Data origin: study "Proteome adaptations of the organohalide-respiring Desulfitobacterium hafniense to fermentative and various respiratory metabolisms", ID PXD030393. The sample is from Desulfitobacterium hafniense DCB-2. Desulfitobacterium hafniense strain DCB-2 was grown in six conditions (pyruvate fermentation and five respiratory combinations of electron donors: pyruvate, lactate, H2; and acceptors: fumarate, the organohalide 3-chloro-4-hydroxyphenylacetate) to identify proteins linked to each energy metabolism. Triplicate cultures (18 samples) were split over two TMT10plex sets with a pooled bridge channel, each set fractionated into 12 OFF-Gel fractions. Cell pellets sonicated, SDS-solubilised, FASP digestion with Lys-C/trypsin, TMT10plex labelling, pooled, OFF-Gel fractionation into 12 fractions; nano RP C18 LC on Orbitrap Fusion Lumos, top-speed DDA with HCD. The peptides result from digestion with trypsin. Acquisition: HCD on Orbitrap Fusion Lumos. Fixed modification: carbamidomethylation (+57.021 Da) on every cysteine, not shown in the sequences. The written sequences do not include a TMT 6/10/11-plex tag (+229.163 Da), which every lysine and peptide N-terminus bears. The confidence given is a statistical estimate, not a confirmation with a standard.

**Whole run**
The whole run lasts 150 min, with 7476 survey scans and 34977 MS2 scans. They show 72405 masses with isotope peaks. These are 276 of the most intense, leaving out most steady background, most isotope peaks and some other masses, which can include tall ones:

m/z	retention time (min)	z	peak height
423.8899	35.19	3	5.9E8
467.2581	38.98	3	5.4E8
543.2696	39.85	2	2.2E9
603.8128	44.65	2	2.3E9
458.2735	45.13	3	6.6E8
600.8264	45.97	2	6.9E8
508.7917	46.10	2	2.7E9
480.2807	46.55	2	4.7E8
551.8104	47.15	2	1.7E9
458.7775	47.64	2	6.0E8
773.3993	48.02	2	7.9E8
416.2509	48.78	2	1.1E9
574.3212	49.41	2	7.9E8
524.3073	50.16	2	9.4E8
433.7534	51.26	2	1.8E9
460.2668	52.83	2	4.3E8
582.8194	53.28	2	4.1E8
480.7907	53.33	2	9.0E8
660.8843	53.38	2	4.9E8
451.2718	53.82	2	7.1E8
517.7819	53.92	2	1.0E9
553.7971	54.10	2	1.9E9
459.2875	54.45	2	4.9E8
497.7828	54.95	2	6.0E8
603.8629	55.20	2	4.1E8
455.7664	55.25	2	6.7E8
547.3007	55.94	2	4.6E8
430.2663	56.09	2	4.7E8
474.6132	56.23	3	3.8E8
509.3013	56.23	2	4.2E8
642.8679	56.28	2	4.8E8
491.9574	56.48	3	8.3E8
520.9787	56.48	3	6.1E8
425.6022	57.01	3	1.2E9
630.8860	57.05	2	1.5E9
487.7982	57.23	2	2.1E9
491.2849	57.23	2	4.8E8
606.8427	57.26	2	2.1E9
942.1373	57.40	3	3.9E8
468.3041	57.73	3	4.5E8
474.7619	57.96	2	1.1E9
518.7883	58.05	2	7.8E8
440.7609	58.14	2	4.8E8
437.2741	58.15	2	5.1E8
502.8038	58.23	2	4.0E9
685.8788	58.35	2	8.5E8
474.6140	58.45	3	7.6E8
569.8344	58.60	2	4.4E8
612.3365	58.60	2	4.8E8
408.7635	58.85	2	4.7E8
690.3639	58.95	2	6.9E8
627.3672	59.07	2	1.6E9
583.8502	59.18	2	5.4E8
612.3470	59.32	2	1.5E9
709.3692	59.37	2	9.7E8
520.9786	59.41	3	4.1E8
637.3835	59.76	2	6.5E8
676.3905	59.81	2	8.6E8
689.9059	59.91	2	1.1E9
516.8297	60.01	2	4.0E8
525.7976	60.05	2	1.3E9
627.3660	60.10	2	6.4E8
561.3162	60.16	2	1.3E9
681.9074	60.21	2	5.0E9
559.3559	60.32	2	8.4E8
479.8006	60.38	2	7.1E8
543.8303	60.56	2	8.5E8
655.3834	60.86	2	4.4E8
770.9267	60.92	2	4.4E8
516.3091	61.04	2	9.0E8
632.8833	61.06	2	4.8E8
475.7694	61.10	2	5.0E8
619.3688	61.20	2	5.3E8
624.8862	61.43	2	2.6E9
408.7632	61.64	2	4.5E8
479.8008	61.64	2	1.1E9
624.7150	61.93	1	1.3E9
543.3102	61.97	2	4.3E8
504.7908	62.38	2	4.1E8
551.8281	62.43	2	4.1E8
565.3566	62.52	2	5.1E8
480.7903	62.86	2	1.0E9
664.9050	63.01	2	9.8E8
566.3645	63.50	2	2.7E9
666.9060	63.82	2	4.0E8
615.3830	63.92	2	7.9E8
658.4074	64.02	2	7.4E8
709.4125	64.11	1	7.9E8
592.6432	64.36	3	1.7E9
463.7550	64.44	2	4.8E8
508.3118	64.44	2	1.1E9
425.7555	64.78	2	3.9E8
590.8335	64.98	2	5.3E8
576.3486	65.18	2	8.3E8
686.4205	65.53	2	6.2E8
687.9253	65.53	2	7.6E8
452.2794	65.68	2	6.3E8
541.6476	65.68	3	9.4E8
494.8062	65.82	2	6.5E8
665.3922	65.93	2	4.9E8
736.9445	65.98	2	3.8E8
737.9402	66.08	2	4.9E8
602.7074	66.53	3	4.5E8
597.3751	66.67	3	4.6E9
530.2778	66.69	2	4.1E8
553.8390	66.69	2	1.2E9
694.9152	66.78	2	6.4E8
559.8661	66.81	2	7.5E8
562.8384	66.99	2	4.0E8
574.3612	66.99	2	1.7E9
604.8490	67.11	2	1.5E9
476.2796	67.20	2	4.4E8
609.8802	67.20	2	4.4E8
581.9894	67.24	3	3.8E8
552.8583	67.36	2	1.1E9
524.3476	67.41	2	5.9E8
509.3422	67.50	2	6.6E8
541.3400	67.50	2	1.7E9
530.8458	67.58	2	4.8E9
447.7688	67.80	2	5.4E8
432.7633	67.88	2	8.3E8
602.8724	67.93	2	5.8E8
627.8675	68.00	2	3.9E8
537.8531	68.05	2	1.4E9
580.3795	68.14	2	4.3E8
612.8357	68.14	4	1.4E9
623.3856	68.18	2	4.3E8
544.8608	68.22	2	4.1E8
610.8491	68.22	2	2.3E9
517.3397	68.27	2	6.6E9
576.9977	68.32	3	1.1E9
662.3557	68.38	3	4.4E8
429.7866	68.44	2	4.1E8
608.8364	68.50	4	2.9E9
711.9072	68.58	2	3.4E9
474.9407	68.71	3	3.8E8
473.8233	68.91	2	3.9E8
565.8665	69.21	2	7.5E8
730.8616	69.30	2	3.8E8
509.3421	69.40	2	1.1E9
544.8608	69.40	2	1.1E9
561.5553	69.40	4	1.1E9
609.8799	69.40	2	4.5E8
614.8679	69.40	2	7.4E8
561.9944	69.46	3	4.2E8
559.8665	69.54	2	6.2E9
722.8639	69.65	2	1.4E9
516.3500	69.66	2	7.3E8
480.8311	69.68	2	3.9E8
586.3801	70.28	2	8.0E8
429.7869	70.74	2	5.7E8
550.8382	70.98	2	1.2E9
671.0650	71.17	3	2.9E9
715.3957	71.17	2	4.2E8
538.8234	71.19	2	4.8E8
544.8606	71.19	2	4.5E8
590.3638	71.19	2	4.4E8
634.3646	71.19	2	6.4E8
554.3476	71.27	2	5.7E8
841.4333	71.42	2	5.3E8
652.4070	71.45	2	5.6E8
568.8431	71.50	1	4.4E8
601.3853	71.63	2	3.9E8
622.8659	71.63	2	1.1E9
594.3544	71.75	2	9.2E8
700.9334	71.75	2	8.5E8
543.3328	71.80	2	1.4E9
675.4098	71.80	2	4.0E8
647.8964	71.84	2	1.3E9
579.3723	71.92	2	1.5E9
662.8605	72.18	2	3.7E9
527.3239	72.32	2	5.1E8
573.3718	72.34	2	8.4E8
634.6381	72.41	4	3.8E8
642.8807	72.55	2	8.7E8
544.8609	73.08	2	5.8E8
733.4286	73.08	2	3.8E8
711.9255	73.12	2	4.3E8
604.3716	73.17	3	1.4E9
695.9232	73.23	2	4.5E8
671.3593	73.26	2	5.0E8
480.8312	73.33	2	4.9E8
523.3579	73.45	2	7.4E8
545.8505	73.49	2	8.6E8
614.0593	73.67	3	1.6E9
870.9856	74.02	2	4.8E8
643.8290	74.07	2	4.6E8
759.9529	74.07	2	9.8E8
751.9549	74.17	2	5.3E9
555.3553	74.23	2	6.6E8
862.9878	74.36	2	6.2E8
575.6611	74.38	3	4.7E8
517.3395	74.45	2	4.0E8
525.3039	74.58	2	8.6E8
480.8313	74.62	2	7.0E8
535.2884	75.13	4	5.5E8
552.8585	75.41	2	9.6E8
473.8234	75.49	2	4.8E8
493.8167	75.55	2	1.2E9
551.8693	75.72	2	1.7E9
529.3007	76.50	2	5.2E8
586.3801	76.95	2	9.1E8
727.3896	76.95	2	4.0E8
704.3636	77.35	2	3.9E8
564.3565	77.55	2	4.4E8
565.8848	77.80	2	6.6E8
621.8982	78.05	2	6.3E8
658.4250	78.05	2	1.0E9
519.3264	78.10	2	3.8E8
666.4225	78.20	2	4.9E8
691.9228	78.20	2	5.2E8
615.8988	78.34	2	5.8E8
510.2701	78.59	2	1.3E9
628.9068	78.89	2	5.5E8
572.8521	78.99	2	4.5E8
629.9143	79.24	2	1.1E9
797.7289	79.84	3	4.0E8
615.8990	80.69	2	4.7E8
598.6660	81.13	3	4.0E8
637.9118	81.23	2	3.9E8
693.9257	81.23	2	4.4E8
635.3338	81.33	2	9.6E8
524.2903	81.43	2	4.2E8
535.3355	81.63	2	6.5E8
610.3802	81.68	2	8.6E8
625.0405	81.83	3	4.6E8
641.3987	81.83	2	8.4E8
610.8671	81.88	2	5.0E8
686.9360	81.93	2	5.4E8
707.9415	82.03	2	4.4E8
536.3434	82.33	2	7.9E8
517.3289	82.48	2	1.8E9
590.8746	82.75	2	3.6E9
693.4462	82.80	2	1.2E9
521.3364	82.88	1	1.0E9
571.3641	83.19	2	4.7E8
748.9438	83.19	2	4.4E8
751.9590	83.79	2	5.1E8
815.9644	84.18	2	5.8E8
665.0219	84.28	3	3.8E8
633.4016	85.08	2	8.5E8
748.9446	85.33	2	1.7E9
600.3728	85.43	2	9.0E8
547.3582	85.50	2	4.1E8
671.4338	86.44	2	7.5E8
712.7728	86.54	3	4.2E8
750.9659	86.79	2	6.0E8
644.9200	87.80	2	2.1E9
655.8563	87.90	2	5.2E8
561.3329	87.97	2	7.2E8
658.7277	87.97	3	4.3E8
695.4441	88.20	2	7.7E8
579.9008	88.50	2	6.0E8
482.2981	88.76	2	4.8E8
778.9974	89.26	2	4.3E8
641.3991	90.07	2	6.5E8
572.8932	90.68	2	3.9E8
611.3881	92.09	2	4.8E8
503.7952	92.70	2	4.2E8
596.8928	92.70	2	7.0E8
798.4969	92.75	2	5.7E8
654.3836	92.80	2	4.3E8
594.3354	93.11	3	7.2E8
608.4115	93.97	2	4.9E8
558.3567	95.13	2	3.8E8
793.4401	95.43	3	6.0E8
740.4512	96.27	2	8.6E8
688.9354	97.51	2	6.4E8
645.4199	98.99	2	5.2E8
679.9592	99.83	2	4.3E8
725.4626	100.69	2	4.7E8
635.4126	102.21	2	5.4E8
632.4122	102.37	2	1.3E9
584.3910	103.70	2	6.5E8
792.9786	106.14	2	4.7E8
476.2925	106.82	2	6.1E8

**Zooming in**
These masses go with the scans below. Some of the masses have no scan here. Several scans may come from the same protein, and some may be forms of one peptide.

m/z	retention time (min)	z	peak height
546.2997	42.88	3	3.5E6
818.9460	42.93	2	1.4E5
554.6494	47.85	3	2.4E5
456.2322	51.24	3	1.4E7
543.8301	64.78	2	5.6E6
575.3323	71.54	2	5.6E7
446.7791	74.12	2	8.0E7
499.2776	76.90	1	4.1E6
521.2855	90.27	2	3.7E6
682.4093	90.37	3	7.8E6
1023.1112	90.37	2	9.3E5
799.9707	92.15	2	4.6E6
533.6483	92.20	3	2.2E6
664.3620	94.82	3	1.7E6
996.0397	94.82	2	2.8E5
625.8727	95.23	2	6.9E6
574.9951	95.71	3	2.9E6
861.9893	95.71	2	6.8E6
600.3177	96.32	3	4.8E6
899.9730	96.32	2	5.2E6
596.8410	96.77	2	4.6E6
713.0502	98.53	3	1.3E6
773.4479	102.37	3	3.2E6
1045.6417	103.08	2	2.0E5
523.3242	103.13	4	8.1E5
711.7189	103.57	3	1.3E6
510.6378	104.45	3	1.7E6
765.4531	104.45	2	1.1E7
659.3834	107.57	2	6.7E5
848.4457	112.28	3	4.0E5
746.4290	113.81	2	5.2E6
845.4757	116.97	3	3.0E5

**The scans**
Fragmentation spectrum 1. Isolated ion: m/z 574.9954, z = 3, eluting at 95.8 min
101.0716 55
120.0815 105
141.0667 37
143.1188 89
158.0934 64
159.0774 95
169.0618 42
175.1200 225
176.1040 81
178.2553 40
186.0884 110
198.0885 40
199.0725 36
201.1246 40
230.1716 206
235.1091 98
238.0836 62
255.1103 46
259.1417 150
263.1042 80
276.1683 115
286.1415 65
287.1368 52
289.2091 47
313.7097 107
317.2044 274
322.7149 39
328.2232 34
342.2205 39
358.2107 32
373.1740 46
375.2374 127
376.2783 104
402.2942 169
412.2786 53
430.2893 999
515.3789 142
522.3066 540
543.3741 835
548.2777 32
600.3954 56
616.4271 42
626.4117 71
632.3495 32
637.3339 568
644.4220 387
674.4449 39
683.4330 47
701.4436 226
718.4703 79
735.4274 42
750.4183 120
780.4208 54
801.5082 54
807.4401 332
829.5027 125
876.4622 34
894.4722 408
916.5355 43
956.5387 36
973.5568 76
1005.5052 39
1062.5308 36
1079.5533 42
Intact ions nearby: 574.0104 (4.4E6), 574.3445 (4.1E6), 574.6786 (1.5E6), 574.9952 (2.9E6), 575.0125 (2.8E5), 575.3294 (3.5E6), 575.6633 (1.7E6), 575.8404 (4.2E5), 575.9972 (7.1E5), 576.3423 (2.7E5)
Match: SLITGQSGIDFVTR 99%
Source protein: 3-oxoacyl-[acyl-carrier-protein] synthase 2 (Dhaf_3814, B8FRS0)
Fragment annotation:
175.1200,y1
276.1683,y2
375.2374,y3
522.3066,y4
637.3339,y5
750.4183,y6
807.4401,y7
894.4722,y8
1079.5533,y10
317.2044,b1
430.2893,b2
543.3741,b3
644.4220,b4
701.4436,b5
829.5027,b6
916.5355,b7
973.5568,b8
158.0934,y1-NH3
259.1417,y2-NH3
358.2107,y3-NH3
876.4622,y8-H2O
1005.5052,y9-NH3
1062.5308,y10-NH3
412.2786,b2-H2O
626.4117,b4-H2O
683.4330,b5-H2O
956.5387,b8-NH3
289.2091,a1
402.2942,a2
515.3789,a3
616.4271,a4
801.5082,a6
141.0667,int(TG-H2O)
159.0774,int(TG)
186.0884,int(GQ)
201.1246,int(VT)
235.1091,int(DF-CO)
263.1042,int(DF)
286.1415,int(GID)
287.1368,int(TGQ)
328.2232,int(LIT)
373.1740,int(SGID)
101.0716,imm(Q)
120.0815,imm(F)
230.1716,whole tag

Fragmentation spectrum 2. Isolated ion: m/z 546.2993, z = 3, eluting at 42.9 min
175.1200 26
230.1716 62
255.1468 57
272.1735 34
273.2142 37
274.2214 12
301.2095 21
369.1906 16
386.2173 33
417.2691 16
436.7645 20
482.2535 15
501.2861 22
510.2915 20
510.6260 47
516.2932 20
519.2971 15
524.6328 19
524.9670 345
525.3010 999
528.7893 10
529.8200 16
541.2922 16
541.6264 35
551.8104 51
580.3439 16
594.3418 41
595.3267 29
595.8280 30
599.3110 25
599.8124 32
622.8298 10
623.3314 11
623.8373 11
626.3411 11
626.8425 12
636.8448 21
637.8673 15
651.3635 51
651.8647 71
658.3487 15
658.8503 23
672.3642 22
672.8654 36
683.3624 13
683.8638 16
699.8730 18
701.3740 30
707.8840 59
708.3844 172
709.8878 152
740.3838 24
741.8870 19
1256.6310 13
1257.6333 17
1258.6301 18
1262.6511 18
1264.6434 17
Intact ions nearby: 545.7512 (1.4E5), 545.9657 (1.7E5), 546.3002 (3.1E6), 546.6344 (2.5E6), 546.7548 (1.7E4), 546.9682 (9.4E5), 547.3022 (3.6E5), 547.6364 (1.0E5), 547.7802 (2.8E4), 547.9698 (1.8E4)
Match: AM[Oxidation]STEKENPR 90%
Source protein: 3-oxoacyl-[acyl-carrier-protein] synthase 2 (Dhaf_3814, B8FRS0)
Fragment annotation:
175.1200,y1
272.1735,y2
386.2173,y3
436.7645,y5++
501.2861,y6++
551.8104,y7++
595.3267,y8++
301.2095,b1
626.3411,b7++
683.3624,b8++
255.1468,y2-NH3
369.1906,y3-NH3
701.3740,b5-CH4SO
273.2142,a1
524.9670,precursor-CH4SO+++
230.1716,whole tag
595.8280,y8++ isotope
626.8425,b7++ isotope
683.8638,b8++ isotope

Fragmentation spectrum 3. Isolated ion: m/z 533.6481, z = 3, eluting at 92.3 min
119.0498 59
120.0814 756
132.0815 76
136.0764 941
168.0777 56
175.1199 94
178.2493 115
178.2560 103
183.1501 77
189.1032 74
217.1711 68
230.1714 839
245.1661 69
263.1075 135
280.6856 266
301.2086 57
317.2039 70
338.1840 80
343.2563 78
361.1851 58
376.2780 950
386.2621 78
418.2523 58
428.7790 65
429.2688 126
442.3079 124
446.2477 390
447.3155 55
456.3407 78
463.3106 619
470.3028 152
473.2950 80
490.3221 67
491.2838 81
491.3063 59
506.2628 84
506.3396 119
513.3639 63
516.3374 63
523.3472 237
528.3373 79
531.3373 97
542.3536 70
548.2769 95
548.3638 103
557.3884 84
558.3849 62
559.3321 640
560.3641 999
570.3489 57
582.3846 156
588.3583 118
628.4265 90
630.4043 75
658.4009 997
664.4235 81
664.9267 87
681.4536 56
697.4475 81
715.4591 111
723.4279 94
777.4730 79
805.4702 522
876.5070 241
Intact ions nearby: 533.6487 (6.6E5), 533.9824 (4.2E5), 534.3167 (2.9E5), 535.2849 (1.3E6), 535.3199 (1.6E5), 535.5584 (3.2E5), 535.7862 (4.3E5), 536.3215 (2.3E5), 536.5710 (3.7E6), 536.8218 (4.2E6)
Match: SEIVFAYPSK 99%
Source protein: Uncharacterized protein (Dhaf_2184, B8FSK7)
Fragment annotation:
376.2780,y1
463.3106,y2
560.3641,y3
280.6856,y3++
723.4279,y4
317.2039,b1
446.2477,b2
559.3321,b3
658.4009,b4
805.4702,b5
876.5070,b6
542.3536,y3-H2O
418.2523,a2
531.3373,a3
630.4043,a4
777.4730,a5
120.0814,imm(F)
136.0764,imm(Y)
230.1714,whole tag

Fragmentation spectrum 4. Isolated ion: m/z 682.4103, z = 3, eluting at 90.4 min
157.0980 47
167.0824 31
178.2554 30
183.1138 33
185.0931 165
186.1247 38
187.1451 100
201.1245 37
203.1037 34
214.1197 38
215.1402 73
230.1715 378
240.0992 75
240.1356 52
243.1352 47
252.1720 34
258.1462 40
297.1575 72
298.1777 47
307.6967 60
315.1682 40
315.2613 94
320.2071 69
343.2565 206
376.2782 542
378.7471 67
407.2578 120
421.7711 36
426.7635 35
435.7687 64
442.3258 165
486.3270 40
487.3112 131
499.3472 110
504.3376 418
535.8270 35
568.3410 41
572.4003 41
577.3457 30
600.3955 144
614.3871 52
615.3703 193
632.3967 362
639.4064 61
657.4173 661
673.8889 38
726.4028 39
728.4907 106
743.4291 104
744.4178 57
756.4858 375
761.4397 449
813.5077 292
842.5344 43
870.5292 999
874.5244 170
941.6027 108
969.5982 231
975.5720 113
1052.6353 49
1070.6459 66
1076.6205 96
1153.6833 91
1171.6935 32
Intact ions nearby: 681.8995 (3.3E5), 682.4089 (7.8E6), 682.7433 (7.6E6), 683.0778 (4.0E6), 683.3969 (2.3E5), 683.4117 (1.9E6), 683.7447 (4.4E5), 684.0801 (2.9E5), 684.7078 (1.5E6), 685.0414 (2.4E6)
Match: IVGTGVGGVTTLEQQK 99%
Source protein: 3-oxoacyl-[acyl-carrier-protein] synthase 2 (Dhaf_3814, B8FRS0)
Fragment annotation:
376.2782,y1
504.3376,y2
632.3967,y3
761.4397,y4
874.5244,y5
975.5720,y6
1076.6205,y7
343.2565,b1
442.3258,b2
499.3472,b3
600.3955,b4
657.4173,b5
756.4858,b6
813.5077,b7
870.5292,b8
969.5982,b9
1070.6459,b10
1171.6935,b11
486.3270,y2-H2O
487.3112,y2-NH3
614.3871,y3-H2O
615.3703,y3-NH3
743.4291,y4-H2O
744.4178,y4-NH3
639.4064,b5-H2O
1052.6353,b10-H2O
1153.6833,b11-H2O
315.2613,a1
572.4003,a4
728.4907,a6
842.5344,a8
941.6027,a9
157.0980,int(VG)
183.1138,int(VT-H2O)
185.0931,int(TT-H2O)
187.1451,int(TL-CO)
201.1245,int(VT)
203.1037,int(TT)
214.1197,int(GVG)
215.1402,int(TL)
240.1356,int(VGT-H2O)
243.1352,int(LE)
258.1462,int(VGT)
315.1682,int(VGTG)
230.1715,whole tag

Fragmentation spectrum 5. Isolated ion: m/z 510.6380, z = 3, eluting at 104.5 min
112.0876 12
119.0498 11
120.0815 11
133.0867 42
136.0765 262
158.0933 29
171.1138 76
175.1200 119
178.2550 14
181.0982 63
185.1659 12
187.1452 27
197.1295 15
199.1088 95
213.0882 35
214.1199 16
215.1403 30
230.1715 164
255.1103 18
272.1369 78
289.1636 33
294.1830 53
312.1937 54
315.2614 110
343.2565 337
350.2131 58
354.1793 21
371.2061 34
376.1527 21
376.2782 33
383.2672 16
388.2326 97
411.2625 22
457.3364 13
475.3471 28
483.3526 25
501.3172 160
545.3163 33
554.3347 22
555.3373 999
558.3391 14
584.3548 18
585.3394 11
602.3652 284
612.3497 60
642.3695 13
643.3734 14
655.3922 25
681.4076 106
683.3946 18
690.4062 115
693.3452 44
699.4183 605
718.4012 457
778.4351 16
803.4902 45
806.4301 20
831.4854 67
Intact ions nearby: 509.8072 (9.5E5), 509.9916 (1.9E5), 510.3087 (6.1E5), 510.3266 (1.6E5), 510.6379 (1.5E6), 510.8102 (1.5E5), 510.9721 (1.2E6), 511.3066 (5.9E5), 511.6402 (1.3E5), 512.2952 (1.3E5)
Match: LPDYLPTIVNR 99%
Source protein: Uncharacterized protein (Dhaf_1524, B8FP51)
Fragment annotation:
175.1200,y1
289.1636,y2
388.2326,y3
501.3172,y4
602.3652,y5
699.4183,y6
350.2131,y6++
343.2565,b1
555.3373,b3
718.4012,b4
831.4854,b5
158.0933,y1-NH3
272.1369,y2-NH3
371.2061,y3-NH3
584.3548,y5-H2O
585.3394,y5-NH3
681.4076,y6-H2O
315.2614,a1
690.4062,a4
803.4902,a5
171.1138,int(PT-CO)
181.0982,int(PT-H2O)
187.1452,int(TI-CO)
197.1295,int(TI-H2O)
199.1088,int(PT)
213.0882,int(PD)
214.1199,int(VN)
215.1403,int(TI)
294.1830,int(LPT-H2O)
312.1937,int(LPT)
376.1527,int(PDY)
411.2625,int(PTIV)
112.0876,imm(R-NH3)
136.0765,imm(Y)
230.1715,whole tag

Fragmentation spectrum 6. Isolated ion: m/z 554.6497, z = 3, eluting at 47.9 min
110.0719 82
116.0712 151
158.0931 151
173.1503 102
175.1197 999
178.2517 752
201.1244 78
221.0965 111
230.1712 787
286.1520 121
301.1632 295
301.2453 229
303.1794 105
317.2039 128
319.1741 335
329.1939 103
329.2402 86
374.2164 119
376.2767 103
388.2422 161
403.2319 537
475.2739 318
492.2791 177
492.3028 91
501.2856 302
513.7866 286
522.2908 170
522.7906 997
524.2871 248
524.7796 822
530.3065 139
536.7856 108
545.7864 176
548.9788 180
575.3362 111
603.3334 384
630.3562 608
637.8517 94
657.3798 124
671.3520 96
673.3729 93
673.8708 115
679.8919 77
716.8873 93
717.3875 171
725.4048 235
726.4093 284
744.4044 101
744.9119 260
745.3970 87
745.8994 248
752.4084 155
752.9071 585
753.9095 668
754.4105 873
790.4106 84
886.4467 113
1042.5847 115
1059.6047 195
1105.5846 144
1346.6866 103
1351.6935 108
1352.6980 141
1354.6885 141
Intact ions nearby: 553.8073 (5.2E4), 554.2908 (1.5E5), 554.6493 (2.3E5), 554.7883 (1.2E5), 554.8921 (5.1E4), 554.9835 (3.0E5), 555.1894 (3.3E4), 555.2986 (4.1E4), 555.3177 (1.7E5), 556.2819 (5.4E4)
Match: SASQPSKDVER 99%
Source protein: Uncharacterized protein (Dhaf_2184, B8FSK7)
Fragment annotation:
175.1197,y1
403.2319,y3
1059.6047,y7
530.3065,y7++
637.8517,y9++
673.3729,y10++
317.2039,b1
388.2422,b2
475.2739,b3
603.3334,b4
630.3562,b8++
679.8919,b9++
158.0931,y1-NH3
286.1520,y2-H2O
1042.5847,y7-NH3
575.3362,a4
548.9788,precursor-NH3+++
657.3798,int(PSKD)
230.1712,whole tag
673.8708,y10++ isotope

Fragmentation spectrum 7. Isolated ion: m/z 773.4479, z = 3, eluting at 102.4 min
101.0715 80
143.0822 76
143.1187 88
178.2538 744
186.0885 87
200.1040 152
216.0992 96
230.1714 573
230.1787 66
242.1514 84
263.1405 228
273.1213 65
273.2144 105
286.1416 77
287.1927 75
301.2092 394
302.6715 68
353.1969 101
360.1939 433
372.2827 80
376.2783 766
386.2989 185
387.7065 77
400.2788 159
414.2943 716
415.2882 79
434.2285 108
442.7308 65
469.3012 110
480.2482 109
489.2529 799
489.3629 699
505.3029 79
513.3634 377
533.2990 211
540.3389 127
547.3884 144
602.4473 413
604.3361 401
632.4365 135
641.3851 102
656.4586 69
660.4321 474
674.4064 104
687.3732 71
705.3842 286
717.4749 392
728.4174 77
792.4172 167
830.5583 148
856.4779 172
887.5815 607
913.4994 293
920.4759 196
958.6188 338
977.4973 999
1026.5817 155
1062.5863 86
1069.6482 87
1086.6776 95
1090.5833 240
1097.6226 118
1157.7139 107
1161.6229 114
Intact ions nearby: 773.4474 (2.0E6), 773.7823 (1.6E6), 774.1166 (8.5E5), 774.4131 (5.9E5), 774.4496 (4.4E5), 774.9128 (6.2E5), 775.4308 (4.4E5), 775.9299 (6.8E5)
Match: GM[Oxidation]VATSQGLAAQAGLDILK 99%
Source protein: Gamma-glutamyltransferase (Dhaf_3867, B8FS95)
Fragment annotation:
376.2783,y1
489.3629,y2
602.4473,y3
717.4749,y4
830.5583,y5
887.5815,y6
958.6188,y7
1086.6776,y8
1157.7139,y9
287.1927,b1
434.2285,b2
533.2990,b3
604.3361,b4
705.3842,b5
792.4172,b6
920.4759,b7
977.4973,b8
1090.5833,b9
1161.6229,b10
1069.6482,y8-NH3
469.3012,b3-CH4SO
540.3389,b4-CH4SO
641.3851,b5-CH4SO
687.3732,b5-H2O
728.4174,b6-CH4SO
856.4779,b7-CH4SO
913.4994,b8-CH4SO
1026.5817,b9-CH4SO
1097.6226,b10-CH4SO
505.3029,a3
1062.5863,a9
143.0822,int(AA)
186.0885,int(QG)
200.1040,int(AQ)
216.0992,int(SQ)
242.1514,int(GLA)
273.1213,int(SQG)
286.1416,int(GLD)
101.0715,imm(Q)
230.1714,whole tag

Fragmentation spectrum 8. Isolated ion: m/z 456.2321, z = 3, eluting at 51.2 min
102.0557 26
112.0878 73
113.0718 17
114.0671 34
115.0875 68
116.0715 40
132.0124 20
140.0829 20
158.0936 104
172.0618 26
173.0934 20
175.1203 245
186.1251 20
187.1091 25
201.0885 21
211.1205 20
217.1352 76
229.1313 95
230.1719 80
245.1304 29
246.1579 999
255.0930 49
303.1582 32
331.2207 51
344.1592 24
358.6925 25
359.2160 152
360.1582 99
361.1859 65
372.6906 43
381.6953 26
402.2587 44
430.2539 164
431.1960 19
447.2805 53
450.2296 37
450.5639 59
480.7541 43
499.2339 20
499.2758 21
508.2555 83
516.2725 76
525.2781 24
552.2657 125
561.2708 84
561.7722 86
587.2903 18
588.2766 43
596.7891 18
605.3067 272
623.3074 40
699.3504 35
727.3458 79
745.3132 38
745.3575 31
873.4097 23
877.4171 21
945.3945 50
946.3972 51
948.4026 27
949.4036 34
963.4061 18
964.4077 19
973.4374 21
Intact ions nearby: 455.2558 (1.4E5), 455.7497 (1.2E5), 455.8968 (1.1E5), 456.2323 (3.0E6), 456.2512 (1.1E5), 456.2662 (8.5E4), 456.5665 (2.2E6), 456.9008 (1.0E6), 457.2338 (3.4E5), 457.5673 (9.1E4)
Match: not identified

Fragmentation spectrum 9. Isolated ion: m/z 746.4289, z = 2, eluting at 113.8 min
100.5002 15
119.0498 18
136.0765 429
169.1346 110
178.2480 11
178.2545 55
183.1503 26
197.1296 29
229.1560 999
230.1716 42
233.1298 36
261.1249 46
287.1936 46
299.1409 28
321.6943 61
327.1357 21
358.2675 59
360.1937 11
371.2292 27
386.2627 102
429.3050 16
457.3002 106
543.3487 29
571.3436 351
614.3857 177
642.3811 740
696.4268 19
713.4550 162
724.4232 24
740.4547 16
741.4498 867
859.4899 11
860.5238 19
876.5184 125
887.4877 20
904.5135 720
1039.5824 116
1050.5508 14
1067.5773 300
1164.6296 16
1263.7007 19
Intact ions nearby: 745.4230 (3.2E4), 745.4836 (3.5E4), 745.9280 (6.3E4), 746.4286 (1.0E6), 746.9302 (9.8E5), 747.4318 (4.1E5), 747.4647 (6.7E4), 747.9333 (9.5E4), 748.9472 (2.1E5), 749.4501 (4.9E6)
Match: GVANAVYYPVPL 99%
Source protein: Glutamine--scyllo-inositol transaminase (Dhaf_4493, B8FWJ6)
Fragment annotation:
229.1560,y2
287.1936,b1
386.2627,b2
457.3002,b3
571.3436,b4
642.3811,b5
741.4498,b6
904.5135,b7
1067.5773,b8
1164.6296,b9
1263.7007,b10
724.4232,b6-NH3
887.4877,b7-NH3
1050.5508,b8-NH3
358.2675,a2
429.3050,a3
543.3487,a4
614.3857,a5
713.4550,a6
876.5184,a7
1039.5824,a8
169.1346,int(PV-CO)
197.1296,int(PV)
233.1298,int(YP-CO)
261.1249,int(YP)
299.1409,int(YY-CO)
327.1357,int(YY)
360.1937,int(YPV)
136.0765,imm(Y)
230.1716,whole tag

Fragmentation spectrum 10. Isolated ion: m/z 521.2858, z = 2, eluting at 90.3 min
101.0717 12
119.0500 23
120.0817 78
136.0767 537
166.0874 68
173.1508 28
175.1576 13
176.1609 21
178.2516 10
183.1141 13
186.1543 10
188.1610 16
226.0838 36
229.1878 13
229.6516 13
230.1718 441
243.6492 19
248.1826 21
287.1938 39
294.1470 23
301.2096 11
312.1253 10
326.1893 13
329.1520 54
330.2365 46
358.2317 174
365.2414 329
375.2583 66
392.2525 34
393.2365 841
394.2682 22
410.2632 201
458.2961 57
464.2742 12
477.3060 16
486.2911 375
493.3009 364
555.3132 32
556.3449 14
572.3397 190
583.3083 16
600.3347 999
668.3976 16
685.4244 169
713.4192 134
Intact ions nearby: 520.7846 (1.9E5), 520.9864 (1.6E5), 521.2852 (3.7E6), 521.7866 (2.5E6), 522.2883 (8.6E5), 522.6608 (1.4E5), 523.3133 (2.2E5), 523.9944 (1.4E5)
Match: unknown

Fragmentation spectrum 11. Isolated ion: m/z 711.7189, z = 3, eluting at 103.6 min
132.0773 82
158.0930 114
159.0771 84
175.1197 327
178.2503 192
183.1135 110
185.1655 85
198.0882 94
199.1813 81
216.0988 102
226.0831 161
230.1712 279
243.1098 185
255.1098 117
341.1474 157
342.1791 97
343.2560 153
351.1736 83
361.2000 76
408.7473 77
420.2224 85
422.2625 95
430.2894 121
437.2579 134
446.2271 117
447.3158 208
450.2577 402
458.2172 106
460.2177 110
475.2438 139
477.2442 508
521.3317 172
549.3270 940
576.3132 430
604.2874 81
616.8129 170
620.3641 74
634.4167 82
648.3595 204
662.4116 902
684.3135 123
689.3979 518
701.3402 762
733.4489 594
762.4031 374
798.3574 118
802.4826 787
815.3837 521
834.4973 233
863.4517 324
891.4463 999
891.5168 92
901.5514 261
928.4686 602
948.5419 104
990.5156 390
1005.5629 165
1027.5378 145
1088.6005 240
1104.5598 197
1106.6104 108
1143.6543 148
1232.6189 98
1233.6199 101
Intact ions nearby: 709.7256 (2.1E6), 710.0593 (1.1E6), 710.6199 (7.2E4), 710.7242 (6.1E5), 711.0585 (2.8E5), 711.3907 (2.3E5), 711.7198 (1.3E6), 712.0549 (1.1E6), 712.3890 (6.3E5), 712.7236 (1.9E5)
Match: GYVIATGGGTVLNPENWR 99%
Source protein: Shikimate kinase (aroK, B8FQ91)
Fragment annotation:
175.1197,y1
361.2000,y2
475.2438,y3
604.2874,y4
701.3402,y5
351.1736,y5++
815.3837,y6
928.4686,y7
1027.5378,y8
450.2577,b2
549.3270,b3
662.4116,b4
733.4489,b5
834.4973,b6
891.5168,b7
948.5419,b8
1005.5629,b9
1106.6104,b10
158.0930,y1-NH3
458.2172,y3-NH3
684.3135,y5-NH3
798.3574,y6-NH3
1088.6005,b10-H2O
422.2625,a2
521.3317,a3
634.4167,a4
159.0771,int(TG)
198.0882,int(TGG-H2O)
216.0988,int(TGG)
341.1474,int(NPE)
230.1712,whole tag

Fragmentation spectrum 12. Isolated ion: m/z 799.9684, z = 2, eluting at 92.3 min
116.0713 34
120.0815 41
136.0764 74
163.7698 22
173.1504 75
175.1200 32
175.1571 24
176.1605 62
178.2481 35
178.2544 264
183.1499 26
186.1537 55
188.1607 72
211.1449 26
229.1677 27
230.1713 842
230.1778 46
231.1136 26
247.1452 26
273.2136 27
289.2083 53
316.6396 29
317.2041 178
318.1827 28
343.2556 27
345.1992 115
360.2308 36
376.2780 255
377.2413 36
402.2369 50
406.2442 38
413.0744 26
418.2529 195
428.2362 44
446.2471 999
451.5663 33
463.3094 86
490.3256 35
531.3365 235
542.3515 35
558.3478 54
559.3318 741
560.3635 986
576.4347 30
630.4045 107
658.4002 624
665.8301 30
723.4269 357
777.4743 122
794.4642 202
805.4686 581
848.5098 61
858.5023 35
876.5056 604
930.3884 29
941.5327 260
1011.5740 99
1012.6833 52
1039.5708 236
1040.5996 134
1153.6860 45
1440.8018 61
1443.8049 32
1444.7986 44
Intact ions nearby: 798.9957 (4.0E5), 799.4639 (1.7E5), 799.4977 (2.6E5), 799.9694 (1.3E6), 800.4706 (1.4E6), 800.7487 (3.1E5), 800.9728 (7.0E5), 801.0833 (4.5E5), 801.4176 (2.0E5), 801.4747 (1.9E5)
The same neutral mass as scan 3, at another charge and at about the same time. Shared peaks include that scan's b3, b4, b5, b6, y1, y2, y3 and y4.
Match: SEIVFAYPSK 99%
Source protein: Uncharacterized protein (Dhaf_2184, B8FSK7)
Fragment annotation:
376.2780,y1
463.3094,y2
560.3635,y3
723.4269,y4
794.4642,y5
941.5327,y6
1040.5996,y7
1153.6860,y8
317.2041,b1
446.2471,b2
559.3318,b3
658.4002,b4
805.4686,b5
876.5056,b6
1039.5708,b7
542.3515,y3-H2O
428.2362,b2-H2O
858.5023,b6-H2O
289.2083,a1
418.2529,a2
531.3365,a3
630.4045,a4
777.4743,a5
848.5098,a6
1011.5740,a7
247.1452,int(VF)
318.1827,int(VFA)
360.2308,int(IVF)
120.0815,imm(F)
136.0764,imm(Y)
230.1713,whole tag

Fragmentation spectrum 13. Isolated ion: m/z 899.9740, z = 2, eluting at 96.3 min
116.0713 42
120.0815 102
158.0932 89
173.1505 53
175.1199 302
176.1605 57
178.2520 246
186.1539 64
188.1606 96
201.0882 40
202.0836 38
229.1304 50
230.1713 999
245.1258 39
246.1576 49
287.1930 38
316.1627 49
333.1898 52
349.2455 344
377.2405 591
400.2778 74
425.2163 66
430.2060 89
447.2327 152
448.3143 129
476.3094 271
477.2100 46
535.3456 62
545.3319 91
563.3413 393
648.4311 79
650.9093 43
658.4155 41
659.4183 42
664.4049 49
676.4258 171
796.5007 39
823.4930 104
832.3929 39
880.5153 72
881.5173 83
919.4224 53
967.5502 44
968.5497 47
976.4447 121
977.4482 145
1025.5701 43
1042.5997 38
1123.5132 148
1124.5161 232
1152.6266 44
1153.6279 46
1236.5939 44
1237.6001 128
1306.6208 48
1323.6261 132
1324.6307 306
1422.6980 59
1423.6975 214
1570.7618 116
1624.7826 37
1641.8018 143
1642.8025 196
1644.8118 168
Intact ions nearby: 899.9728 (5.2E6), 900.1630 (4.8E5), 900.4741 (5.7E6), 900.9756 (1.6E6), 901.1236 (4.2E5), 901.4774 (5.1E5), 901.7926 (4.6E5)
Match: FVSIFGSGQAENSAR 99%
Source protein: Uncharacterized protein (Dhaf_2184, B8FSK7)
Fragment annotation:
175.1199,y1
246.1576,y2
333.1898,y3
447.2327,y4
832.3929,y8
919.4224,y9
976.4447,y10
1123.5132,y11
1236.5939,y12
1323.6261,y13
1422.6980,y14
377.2405,b1
476.3094,b2
563.3413,b3
676.4258,b4
823.4930,b5
880.5153,b6
967.5502,b7
1152.6266,b9
158.0932,y1-NH3
229.1304,y2-NH3
316.1627,y3-NH3
430.2060,y4-NH3
1306.6208,y13-NH3
545.3319,b3-H2O
658.4155,b4-H2O
349.2455,a1
448.3143,a2
535.3456,a3
648.4311,a4
201.0882,int(AE)
202.0836,int(NS)
120.0815,imm(F)
230.1713,whole tag
968.5497,b7 isotope
977.4482,y10 isotope
1153.6279,b9 isotope

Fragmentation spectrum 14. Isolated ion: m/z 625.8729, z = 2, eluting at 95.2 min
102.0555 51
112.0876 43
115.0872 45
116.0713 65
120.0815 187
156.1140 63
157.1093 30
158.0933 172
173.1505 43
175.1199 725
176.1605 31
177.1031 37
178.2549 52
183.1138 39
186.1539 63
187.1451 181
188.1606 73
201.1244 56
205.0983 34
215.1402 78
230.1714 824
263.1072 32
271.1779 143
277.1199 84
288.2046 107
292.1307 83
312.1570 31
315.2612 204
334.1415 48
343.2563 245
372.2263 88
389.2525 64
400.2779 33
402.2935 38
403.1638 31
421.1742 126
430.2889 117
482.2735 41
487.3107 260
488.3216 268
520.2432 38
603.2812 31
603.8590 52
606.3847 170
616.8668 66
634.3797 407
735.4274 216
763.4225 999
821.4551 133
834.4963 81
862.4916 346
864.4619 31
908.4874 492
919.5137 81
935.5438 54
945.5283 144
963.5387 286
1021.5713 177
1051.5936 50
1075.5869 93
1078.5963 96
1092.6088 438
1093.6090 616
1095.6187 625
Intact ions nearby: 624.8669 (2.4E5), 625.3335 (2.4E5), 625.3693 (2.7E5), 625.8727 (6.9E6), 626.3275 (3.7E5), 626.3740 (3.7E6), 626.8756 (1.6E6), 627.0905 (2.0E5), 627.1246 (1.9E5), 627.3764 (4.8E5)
Match: LSGFEVTLR 99%
Source protein: Uncharacterized protein (Dhaf_2184, B8FSK7)
Fragment annotation:
175.1199,y1
288.2046,y2
389.2525,y3
488.3216,y4
821.4551,y7
908.4874,y8
343.2563,b1
430.2889,b2
487.3107,b3
634.3797,b4
763.4225,b5
862.4916,b6
963.5387,b7
157.1093,y1-H2O
158.0933,y1-NH3
271.1779,y2-NH3
372.2263,y3-NH3
945.5283,b7-H2O
315.2612,a1
402.2935,a2
606.3847,a4
735.4274,a5
834.4963,a6
935.5438,a7
616.8668,precursor-H2O++
177.1031,int(GF-CO)
183.1138,int(VT-H2O)
187.1451,int(TL-CO)
201.1244,int(VT)
205.0983,int(GF)
215.1402,int(TL)
277.1199,int(FE)
292.1307,int(SGF)
334.1415,int(GFE)
421.1742,int(SGFE)
102.0555,imm(E)
112.0876,imm(R-NH3)
120.0815,imm(F)
230.1714,whole tag

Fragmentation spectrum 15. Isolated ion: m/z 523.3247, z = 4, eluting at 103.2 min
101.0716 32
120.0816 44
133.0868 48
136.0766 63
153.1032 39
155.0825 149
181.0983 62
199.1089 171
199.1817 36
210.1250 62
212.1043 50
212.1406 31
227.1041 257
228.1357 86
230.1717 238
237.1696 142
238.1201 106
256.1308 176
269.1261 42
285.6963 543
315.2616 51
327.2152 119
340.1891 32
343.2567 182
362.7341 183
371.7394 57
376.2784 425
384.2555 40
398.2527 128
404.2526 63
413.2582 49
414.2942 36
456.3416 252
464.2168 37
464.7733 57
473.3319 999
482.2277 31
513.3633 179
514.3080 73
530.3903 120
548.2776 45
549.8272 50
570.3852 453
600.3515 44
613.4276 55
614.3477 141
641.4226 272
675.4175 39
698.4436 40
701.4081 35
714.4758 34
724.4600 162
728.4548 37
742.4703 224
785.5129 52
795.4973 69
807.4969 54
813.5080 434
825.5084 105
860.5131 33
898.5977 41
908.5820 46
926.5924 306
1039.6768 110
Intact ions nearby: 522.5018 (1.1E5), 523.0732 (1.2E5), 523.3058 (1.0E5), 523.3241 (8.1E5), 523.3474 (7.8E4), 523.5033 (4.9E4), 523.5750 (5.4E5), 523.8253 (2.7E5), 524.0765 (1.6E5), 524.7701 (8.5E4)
Match: LIGQTALLPEPGTPPK 99%
Source protein: Gamma-glutamyltransferase (Dhaf_3867, B8FS95)
Fragment annotation:
376.2784,y1
473.3319,y2
237.1696,y2++
570.3852,y3
285.6963,y3++
728.4548,y5
825.5084,y6
413.2582,y6++
343.2567,b1
456.3416,b2
513.3633,b3
641.4226,b4
742.4703,b5
813.5080,b6
926.5924,b7
1039.6768,b8
327.2152,y4-H2O++
807.4969,y6-H2O
404.2526,y6-H2O++
724.4600,b5-H2O
795.4973,b6-H2O
908.5820,b7-H2O
315.2616,a1
613.4276,a4
714.4758,a5
785.5129,a6
898.5977,a7
155.0825,int(PG)
181.0983,int(TP-H2O)
199.1089,int(TP)
227.1041,int(PE)
238.1201,int(PGT-H2O)
256.1308,int(PGT)
340.1891,int(LPE)
482.2277,int(PEPGT)
101.0716,imm(Q)
230.1717,whole tag

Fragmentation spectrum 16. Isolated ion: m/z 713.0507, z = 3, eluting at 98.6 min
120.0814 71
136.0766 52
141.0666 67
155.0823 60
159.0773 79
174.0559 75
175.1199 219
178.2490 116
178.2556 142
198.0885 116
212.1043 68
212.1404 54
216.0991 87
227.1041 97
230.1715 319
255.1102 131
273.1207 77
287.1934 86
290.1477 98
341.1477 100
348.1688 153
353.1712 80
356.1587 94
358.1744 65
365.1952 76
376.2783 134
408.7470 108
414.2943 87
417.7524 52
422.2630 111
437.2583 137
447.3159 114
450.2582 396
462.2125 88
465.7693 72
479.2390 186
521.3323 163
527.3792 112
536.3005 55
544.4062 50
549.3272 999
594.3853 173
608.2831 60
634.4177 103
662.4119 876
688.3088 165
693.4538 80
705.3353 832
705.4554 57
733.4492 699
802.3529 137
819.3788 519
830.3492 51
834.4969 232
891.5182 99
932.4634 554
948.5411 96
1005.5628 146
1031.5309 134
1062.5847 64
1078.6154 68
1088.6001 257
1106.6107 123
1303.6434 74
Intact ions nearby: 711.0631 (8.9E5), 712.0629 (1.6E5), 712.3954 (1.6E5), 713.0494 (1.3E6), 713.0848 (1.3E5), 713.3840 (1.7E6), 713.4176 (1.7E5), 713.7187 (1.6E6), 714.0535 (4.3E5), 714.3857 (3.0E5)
Against scan 11, the neutral mass is about 4.00 Da heavier. Recurring here: scan 11's b4, b5, b6, b7, b8, b9, b10 and y1. Moved by the same mass, divided by the ion's charge: scan 11's y2 to 365.1952, y3 to 479.2390, y4 to 608.2831, y5 to 705.3353, y5++ to 353.1712.
Match: GYVIATGGGTVLNPENW[Trp->Kynurenin]R 90%
Source protein: Shikimate kinase (aroK, B8FQ91)
Fragment annotation:
175.1199,y1
365.1952,y2
479.2390,y3
608.2831,y4
705.3353,y5
353.1712,y5++
819.3788,y6
932.4634,y7
1031.5309,y8
1303.6434,y12
287.1934,b1
450.2582,b2
549.3272,b3
662.4119,b4
733.4492,b5
834.4969,b6
891.5182,b7
948.5411,b8
1005.5628,b9
1106.6107,b10
348.1688,y2-NH3
462.2125,y3-NH3
688.3088,y5-NH3
802.3529,y6-NH3
1088.6001,b10-H2O
422.2630,a2
521.3323,a3
634.4177,a4
705.4554,a5
1078.6154,a10
141.0666,int(TG-H2O)
159.0773,int(TG)
198.0885,int(TGG-H2O)
212.1043,int(NP)
216.0991,int(TGG)
227.1041,int(PE)
273.1207,int(TGGG)
341.1477,int(NPE)
136.0766,imm(Y)
230.1715,whole tag

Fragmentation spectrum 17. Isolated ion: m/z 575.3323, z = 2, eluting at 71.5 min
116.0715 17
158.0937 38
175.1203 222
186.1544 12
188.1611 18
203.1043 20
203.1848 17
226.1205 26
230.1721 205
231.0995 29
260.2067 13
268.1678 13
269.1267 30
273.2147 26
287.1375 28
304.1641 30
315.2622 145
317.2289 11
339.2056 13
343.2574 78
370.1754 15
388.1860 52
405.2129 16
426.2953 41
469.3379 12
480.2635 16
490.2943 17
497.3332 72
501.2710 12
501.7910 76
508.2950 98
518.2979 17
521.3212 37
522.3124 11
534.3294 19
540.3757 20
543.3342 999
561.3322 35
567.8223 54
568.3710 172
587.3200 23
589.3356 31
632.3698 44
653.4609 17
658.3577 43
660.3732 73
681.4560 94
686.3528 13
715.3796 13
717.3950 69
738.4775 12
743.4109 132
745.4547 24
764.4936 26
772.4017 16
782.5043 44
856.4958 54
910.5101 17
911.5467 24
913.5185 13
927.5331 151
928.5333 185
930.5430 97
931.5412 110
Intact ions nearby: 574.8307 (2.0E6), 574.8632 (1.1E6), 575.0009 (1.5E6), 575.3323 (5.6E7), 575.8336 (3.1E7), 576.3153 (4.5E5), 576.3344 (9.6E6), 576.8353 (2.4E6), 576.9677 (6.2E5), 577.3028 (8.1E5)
Match: LM[Oxidation]AALTER 99%
Source protein: Glutamine--scyllo-inositol transaminase (Dhaf_4493, B8FWJ6)
Fragment annotation:
175.1203,y1
304.1641,y2
405.2129,y3
518.2979,y4
589.3356,y5
660.3732,y6
343.2574,b1
490.2943,b2
561.3322,b3
632.3698,b4
745.4547,b5
158.0937,y1-NH3
287.1375,y2-NH3
388.1860,y3-NH3
501.2710,y4-NH3
743.4109,y7-CH4SO
426.2953,b2-CH4SO
497.3332,b3-CH4SO
568.3710,b4-CH4SO
681.4560,b5-CH4SO
782.5043,b6-CH4SO
911.5467,b7-CH4SO
315.2622,a1
543.3342,precursor-CH4SO++
230.1721,whole tag

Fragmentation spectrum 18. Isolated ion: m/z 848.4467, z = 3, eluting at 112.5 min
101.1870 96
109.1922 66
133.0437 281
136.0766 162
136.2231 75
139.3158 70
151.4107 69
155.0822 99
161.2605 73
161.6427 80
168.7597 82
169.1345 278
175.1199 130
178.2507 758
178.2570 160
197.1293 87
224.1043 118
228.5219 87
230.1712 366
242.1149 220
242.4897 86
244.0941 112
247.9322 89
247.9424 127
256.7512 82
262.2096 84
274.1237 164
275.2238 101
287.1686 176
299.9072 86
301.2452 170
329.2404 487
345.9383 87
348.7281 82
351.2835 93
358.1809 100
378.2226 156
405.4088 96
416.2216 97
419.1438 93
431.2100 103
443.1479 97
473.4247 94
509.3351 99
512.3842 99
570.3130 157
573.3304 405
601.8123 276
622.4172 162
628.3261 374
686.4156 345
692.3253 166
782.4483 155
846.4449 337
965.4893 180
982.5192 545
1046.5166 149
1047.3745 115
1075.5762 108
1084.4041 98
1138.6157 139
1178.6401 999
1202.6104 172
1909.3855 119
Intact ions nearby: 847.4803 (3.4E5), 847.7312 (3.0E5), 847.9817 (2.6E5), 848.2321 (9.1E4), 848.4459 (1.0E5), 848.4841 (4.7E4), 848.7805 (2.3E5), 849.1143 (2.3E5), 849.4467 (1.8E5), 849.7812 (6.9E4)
Match: VPM[Oxidation]ICLNEVPVPGSLPM[Oxidation]CIR 90%
Source protein: chorismate mutase (Dhaf_3395, B8FPI1)
Fragment annotation:
175.1199,y1
692.3253,y5
1046.5166,y9
329.2404,b1
573.3304,b3
686.4156,b4
846.4449,b5
1202.6104,b8
431.2100,y3-NH3
628.3261,y5-CH4SO
982.5192,y9-CH4SO
1178.6401,y11-CH4SO
509.3351,b3-CH4SO
622.4172,b4-CH4SO
782.4483,b5-CH4SO
1138.6157,b8-CH4SO
301.2452,a1
224.1043,int(PGS-H2O)
242.1149,int(PGS)
358.1809,int(PM[Oxidation]I)
133.0437,imm(C(cam))
230.1712,whole tag

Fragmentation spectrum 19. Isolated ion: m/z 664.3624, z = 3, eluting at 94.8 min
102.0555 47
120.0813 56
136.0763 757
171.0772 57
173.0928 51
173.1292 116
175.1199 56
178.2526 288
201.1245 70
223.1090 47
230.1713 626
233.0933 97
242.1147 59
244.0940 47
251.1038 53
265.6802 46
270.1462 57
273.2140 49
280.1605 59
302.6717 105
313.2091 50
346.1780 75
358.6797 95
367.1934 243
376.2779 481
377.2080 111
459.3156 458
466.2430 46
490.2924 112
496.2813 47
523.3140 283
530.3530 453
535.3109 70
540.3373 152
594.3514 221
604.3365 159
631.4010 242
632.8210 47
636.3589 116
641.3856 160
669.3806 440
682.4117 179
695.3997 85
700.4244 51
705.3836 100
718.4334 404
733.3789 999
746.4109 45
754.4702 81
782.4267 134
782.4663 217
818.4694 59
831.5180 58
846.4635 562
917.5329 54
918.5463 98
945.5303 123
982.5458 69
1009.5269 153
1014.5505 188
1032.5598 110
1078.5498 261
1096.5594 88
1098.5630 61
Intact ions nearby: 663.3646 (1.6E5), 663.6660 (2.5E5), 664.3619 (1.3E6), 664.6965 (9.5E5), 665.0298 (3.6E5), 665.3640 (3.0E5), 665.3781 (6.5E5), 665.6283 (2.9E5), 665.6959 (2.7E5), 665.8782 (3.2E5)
Match: M[Oxidation]LNELYSLSTAM[Oxidation]K 99%
Source protein: Uncharacterized protein (Dhaf_2184, B8FSK7)
Fragment annotation:
376.2779,y1
523.3140,y2
594.3514,y3
695.3997,y4
782.4267,y5
982.5458,y7
377.2080,b1
490.2924,b2
604.3365,b3
733.3789,b4
846.4635,b5
1009.5269,b6
1096.5594,b7
459.3156,y2-CH4SO
530.3530,y3-CH4SO
631.4010,y4-CH4SO
718.4334,y5-CH4SO
831.5180,y6-CH4SO
918.5463,y7-CH4SO
540.3373,b3-CH4SO
669.3806,b4-CH4SO
782.4663,b5-CH4SO
945.5303,b6-CH4SO
1032.5598,b7-CH4SO
1078.5498,b7-H2O
705.3836,a4
818.4694,a5
173.0928,int(TA)
173.1292,int(SL-CO)
201.1245,int(SL)
223.1090,int(YS-CO)
233.0933,int(YS-H2O)
244.0940,int(NE)
251.1038,int(YS)
102.0555,imm(E)
136.0763,imm(Y)
230.1713,whole tag

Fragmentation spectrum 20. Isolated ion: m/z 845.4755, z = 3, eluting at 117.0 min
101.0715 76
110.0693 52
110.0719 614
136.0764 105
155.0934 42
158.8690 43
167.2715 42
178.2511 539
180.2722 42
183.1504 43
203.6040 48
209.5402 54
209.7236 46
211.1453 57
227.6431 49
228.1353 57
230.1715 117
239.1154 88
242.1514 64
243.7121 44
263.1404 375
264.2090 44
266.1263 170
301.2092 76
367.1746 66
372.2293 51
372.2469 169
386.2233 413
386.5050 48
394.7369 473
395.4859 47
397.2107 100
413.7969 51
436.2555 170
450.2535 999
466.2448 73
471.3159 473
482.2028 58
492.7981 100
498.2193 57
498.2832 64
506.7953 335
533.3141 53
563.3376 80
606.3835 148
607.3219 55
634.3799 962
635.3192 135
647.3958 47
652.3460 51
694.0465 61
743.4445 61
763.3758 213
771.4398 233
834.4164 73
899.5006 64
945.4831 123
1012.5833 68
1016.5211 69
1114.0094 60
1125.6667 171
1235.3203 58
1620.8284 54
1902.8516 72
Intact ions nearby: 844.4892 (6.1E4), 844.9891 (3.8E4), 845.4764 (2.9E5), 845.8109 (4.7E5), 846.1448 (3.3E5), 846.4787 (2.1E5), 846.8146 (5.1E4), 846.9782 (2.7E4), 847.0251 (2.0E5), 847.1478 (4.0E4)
Match: AAVYHQLLAPLADTHQVTLPF 90%
Source protein: Glutamine--scyllo-inositol transaminase (Dhaf_4493, B8FWJ6)
Fragment annotation:
263.1404,y2
301.2092,b1
372.2469,b2
471.3159,b3
634.3799,b4
771.4398,b5
386.2233,b5++
899.5006,b6
450.2535,b6++
1012.5833,b7
506.7953,b7++
1125.6667,b8
563.3376,b8++
498.2832,b7-NH3++
606.3835,a4
743.4445,a5
183.1504,int(PL-CO)
211.1453,int(PL)
228.1353,int(QV)
239.1154,int(TH)
242.1514,int(QL)
266.1263,int(HQ)
367.1746,int(THQ)
397.2107,int(PLAD)
466.2448,int(THQV)
482.2028,int(DTHQ)
635.3192,int(PLADTH)
101.0715,imm(Q)
110.0719,imm(H)
136.0764,imm(Y)
230.1715,whole tag

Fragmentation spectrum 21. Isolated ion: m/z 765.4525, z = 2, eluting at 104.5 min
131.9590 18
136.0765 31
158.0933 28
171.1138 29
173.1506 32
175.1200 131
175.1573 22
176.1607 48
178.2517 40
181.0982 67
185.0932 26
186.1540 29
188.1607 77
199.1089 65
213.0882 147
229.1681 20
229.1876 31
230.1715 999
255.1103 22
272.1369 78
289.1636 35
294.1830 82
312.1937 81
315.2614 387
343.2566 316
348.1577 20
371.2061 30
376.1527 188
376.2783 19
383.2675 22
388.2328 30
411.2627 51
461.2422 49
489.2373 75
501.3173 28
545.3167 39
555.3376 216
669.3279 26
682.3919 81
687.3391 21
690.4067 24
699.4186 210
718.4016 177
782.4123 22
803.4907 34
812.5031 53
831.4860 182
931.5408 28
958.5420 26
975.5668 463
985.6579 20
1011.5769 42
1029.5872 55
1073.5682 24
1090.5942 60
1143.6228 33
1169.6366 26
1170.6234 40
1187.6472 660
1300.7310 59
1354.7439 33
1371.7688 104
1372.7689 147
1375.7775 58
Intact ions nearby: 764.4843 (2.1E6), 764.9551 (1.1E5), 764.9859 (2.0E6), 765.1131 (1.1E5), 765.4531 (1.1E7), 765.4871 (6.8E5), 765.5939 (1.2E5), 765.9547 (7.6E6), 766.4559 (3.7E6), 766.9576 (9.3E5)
Same neutral mass as scan 5, in a different charge state and at about the same time. The peaks in common include scan 5's b3, b4, b5, y1, y2, y3, y4 and y6.
Match: LPDYLPTIVNR 99%
Source protein: Uncharacterized protein (Dhaf_1524, B8FP51)
Fragment annotation:
175.1200,y1
289.1636,y2
388.2328,y3
501.3173,y4
699.4186,y6
812.5031,y7
975.5668,y8
1090.5942,y9
1187.6472,y10
343.2566,b1
555.3376,b3
718.4016,b4
831.4860,b5
1029.5872,b7
158.0933,y1-NH3
272.1369,y2-NH3
371.2061,y3-NH3
682.3919,y6-NH3
958.5420,y8-NH3
1073.5682,y9-NH3
1169.6366,y10-H2O
1170.6234,y10-NH3
1011.5769,b7-H2O
315.2614,a1
690.4067,a4
803.4907,a5
171.1138,int(PT-CO)
181.0982,int(PT-H2O)
185.0932,int(PD-CO)
199.1089,int(PT)
213.0882,int(PD)
294.1830,int(LPT-H2O)
312.1937,int(LPT)
376.1527,int(PDY)
411.2627,int(PTIV)
489.2373,int(PDYL)
687.3391,int(PDYLPT)
136.0765,imm(Y)
230.1715,whole tag

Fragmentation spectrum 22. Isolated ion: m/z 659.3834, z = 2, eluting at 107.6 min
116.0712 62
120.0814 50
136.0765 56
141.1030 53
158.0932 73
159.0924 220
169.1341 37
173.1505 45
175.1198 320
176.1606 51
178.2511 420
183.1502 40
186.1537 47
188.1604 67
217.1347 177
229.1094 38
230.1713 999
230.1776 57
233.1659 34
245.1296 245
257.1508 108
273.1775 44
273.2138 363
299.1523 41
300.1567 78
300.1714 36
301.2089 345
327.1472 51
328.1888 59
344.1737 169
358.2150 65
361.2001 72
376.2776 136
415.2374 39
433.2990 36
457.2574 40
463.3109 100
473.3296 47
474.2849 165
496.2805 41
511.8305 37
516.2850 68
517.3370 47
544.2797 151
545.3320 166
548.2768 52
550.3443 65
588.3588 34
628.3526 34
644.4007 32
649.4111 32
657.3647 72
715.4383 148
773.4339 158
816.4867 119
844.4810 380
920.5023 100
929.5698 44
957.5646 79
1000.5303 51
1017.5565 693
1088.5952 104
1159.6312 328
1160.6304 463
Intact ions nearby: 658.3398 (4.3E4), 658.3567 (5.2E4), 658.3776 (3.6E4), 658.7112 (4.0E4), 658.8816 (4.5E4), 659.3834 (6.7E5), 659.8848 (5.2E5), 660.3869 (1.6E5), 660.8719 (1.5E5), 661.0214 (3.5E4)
Match: APFIGEIWR 99%
Source protein: Gamma-glutamyltransferase (Dhaf_3867, B8FS95)
Fragment annotation:
175.1198,y1
361.2001,y2
474.2849,y3
773.4339,y6
920.5023,y7
1017.5565,y8
301.2089,b1
545.3320,b3
715.4383,b5
844.4810,b6
957.5646,b7
158.0932,y1-NH3
344.1737,y2-NH3
457.2574,y3-NH3
1000.5303,y8-NH3
273.2138,a1
517.3370,a3
816.4867,a6
929.5698,a7
217.1347,int(PF-CO)
245.1296,int(PF)
300.1567,int(IGE)
300.1714,int(IW)
358.2150,int(PFI)
415.2374,int(PFIG)
544.2797,int(PFIGE)
657.3647,int(PFIGEI)
120.0814,imm(F)
159.0924,imm(W)
230.1713,whole tag

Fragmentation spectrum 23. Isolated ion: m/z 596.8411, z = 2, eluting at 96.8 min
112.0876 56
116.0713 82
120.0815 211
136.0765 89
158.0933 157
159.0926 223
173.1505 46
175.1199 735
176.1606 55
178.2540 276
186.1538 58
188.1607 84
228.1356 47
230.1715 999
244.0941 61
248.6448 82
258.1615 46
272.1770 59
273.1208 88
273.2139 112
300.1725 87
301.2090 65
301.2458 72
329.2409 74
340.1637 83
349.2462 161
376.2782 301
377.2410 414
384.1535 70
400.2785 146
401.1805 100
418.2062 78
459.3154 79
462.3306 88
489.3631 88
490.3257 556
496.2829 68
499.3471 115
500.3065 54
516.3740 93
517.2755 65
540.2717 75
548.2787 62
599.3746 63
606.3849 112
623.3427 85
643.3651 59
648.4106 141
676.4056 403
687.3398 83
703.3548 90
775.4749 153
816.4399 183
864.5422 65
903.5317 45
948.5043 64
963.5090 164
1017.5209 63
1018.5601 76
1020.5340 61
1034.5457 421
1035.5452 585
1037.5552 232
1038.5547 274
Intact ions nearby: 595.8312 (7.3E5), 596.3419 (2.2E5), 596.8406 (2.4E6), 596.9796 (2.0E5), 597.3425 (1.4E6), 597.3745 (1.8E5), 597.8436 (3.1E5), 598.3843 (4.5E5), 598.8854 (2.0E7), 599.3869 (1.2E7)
Match: FLWVQDR 99%
Source protein: Gamma-glutamyltransferase (Dhaf_3867, B8FS95)
Fragment annotation:
175.1199,y1
418.2062,y3
517.2755,y4
703.3548,y5
816.4399,y6
377.2410,b1
490.3257,b2
676.4056,b3
775.4749,b4
903.5317,b5
1018.5601,b6
158.0933,y1-NH3
273.1208,y2-NH3
401.1805,y3-NH3
349.2462,a1
462.3306,a2
648.4106,a3
112.0876,imm(R-NH3)
120.0815,imm(F)
159.0926,imm(W)
230.1715,whole tag

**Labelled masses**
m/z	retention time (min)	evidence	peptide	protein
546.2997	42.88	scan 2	AM[Oxidation]STEKENPR	3-oxoacyl-[acyl-carrier-protein] synthase 2 (B8FRS0)
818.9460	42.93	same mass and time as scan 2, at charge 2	AM[Oxidation]STEKENPR	3-oxoacyl-[acyl-carrier-protein] synthase 2 (B8FRS0)
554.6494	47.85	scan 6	SASQPSKDVER	Uncharacterized protein (B8FSK7)
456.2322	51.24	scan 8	unknown	-
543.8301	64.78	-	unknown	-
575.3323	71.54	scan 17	LM[Oxidation]AALTER	Glutamine--scyllo-inositol transaminase (B8FWJ6)
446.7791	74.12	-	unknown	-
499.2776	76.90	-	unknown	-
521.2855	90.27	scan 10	unknown	-
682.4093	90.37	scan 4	IVGTGVGGVTTLEQQK	3-oxoacyl-[acyl-carrier-protein] synthase 2 (B8FRS0)
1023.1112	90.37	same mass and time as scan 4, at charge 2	IVGTGVGGVTTLEQQK	3-oxoacyl-[acyl-carrier-protein] synthase 2 (B8FRS0)
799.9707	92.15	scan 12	SEIVFAYPSK	Uncharacterized protein (B8FSK7)
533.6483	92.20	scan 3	SEIVFAYPSK	Uncharacterized protein (B8FSK7)
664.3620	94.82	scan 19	M[Oxidation]LNELYSLSTAM[Oxidation]K	Uncharacterized protein (B8FSK7)
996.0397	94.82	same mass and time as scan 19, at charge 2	M[Oxidation]LNELYSLSTAM[Oxidation]K	Uncharacterized protein (B8FSK7)
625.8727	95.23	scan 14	LSGFEVTLR	Uncharacterized protein (B8FSK7)
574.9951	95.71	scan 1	SLITGQSGIDFVTR	3-oxoacyl-[acyl-carrier-protein] synthase 2 (B8FRS0)
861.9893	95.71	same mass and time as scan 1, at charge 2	SLITGQSGIDFVTR	3-oxoacyl-[acyl-carrier-protein] synthase 2 (B8FRS0)
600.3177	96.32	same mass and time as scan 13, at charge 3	FVSIFGSGQAENSAR	Uncharacterized protein (B8FSK7)
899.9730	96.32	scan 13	FVSIFGSGQAENSAR	Uncharacterized protein (B8FSK7)
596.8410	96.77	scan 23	FLWVQDR	Gamma-glutamyltransferase (B8FS95)
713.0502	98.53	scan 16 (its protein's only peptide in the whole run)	GYVIATGGGTVLNPENW[Trp->Kynurenin]R	aroK (rests on one peptide)
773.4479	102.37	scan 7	GM[Oxidation]VATSQGLAAQAGLDILK	Gamma-glutamyltransferase (B8FS95)
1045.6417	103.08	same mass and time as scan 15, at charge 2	LIGQTALLPEPGTPPK	Gamma-glutamyltransferase (B8FS95)
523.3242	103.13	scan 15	LIGQTALLPEPGTPPK	Gamma-glutamyltransferase (B8FS95)
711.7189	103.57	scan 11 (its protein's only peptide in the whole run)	GYVIATGGGTVLNPENWR	aroK (rests on one peptide)
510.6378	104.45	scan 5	LPDYLPTIVNR	Uncharacterized protein (B8FP51)
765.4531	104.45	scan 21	LPDYLPTIVNR	Uncharacterized protein (B8FP51)
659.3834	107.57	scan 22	APFIGEIWR	Gamma-glutamyltransferase (B8FS95)
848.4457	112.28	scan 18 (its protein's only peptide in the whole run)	VPM[Oxidation]ICLNEVPVPGSLPM[Oxidation]CIR	chorismate mutase (B8FPI1) (rests on one peptide)
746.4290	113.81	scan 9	GVANAVYYPVPL	Glutamine--scyllo-inositol transaminase (B8FWJ6)
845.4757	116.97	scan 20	AAVYHQLLAPLADTHQVTLPF	Glutamine--scyllo-inositol transaminase (B8FWJ6)

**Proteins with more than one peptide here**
- Scans 1, 2 and 4: 3 peptides of 3-oxoacyl-[acyl-carrier-protein] synthase 2 (Dhaf_3814, B8FRS0). These scans cover residues 27-40, 104-119 and 208-217 of its 412 residues.
- Scans 3, 6, 12, 13, 14 and 19: 5 peptides of Uncharacterized protein (Dhaf_2184, B8FSK7). These scans cover residues 1-13, 247-257, 276-284, 337-346 and 354-368 of its 709 residues.
- Scans 7, 15, 22 and 23: 4 peptides of Gamma-glutamyltransferase (Dhaf_3867, B8FS95). These scans cover residues 22-40, 189-197, 337-352 and 468-474 of its 535 residues.
- Scans 9, 17 and 20: 3 peptides of Glutamine--scyllo-inositol transaminase (Dhaf_4493, B8FWJ6). These scans cover residues 257-277 and 299-318 of its 370 residues.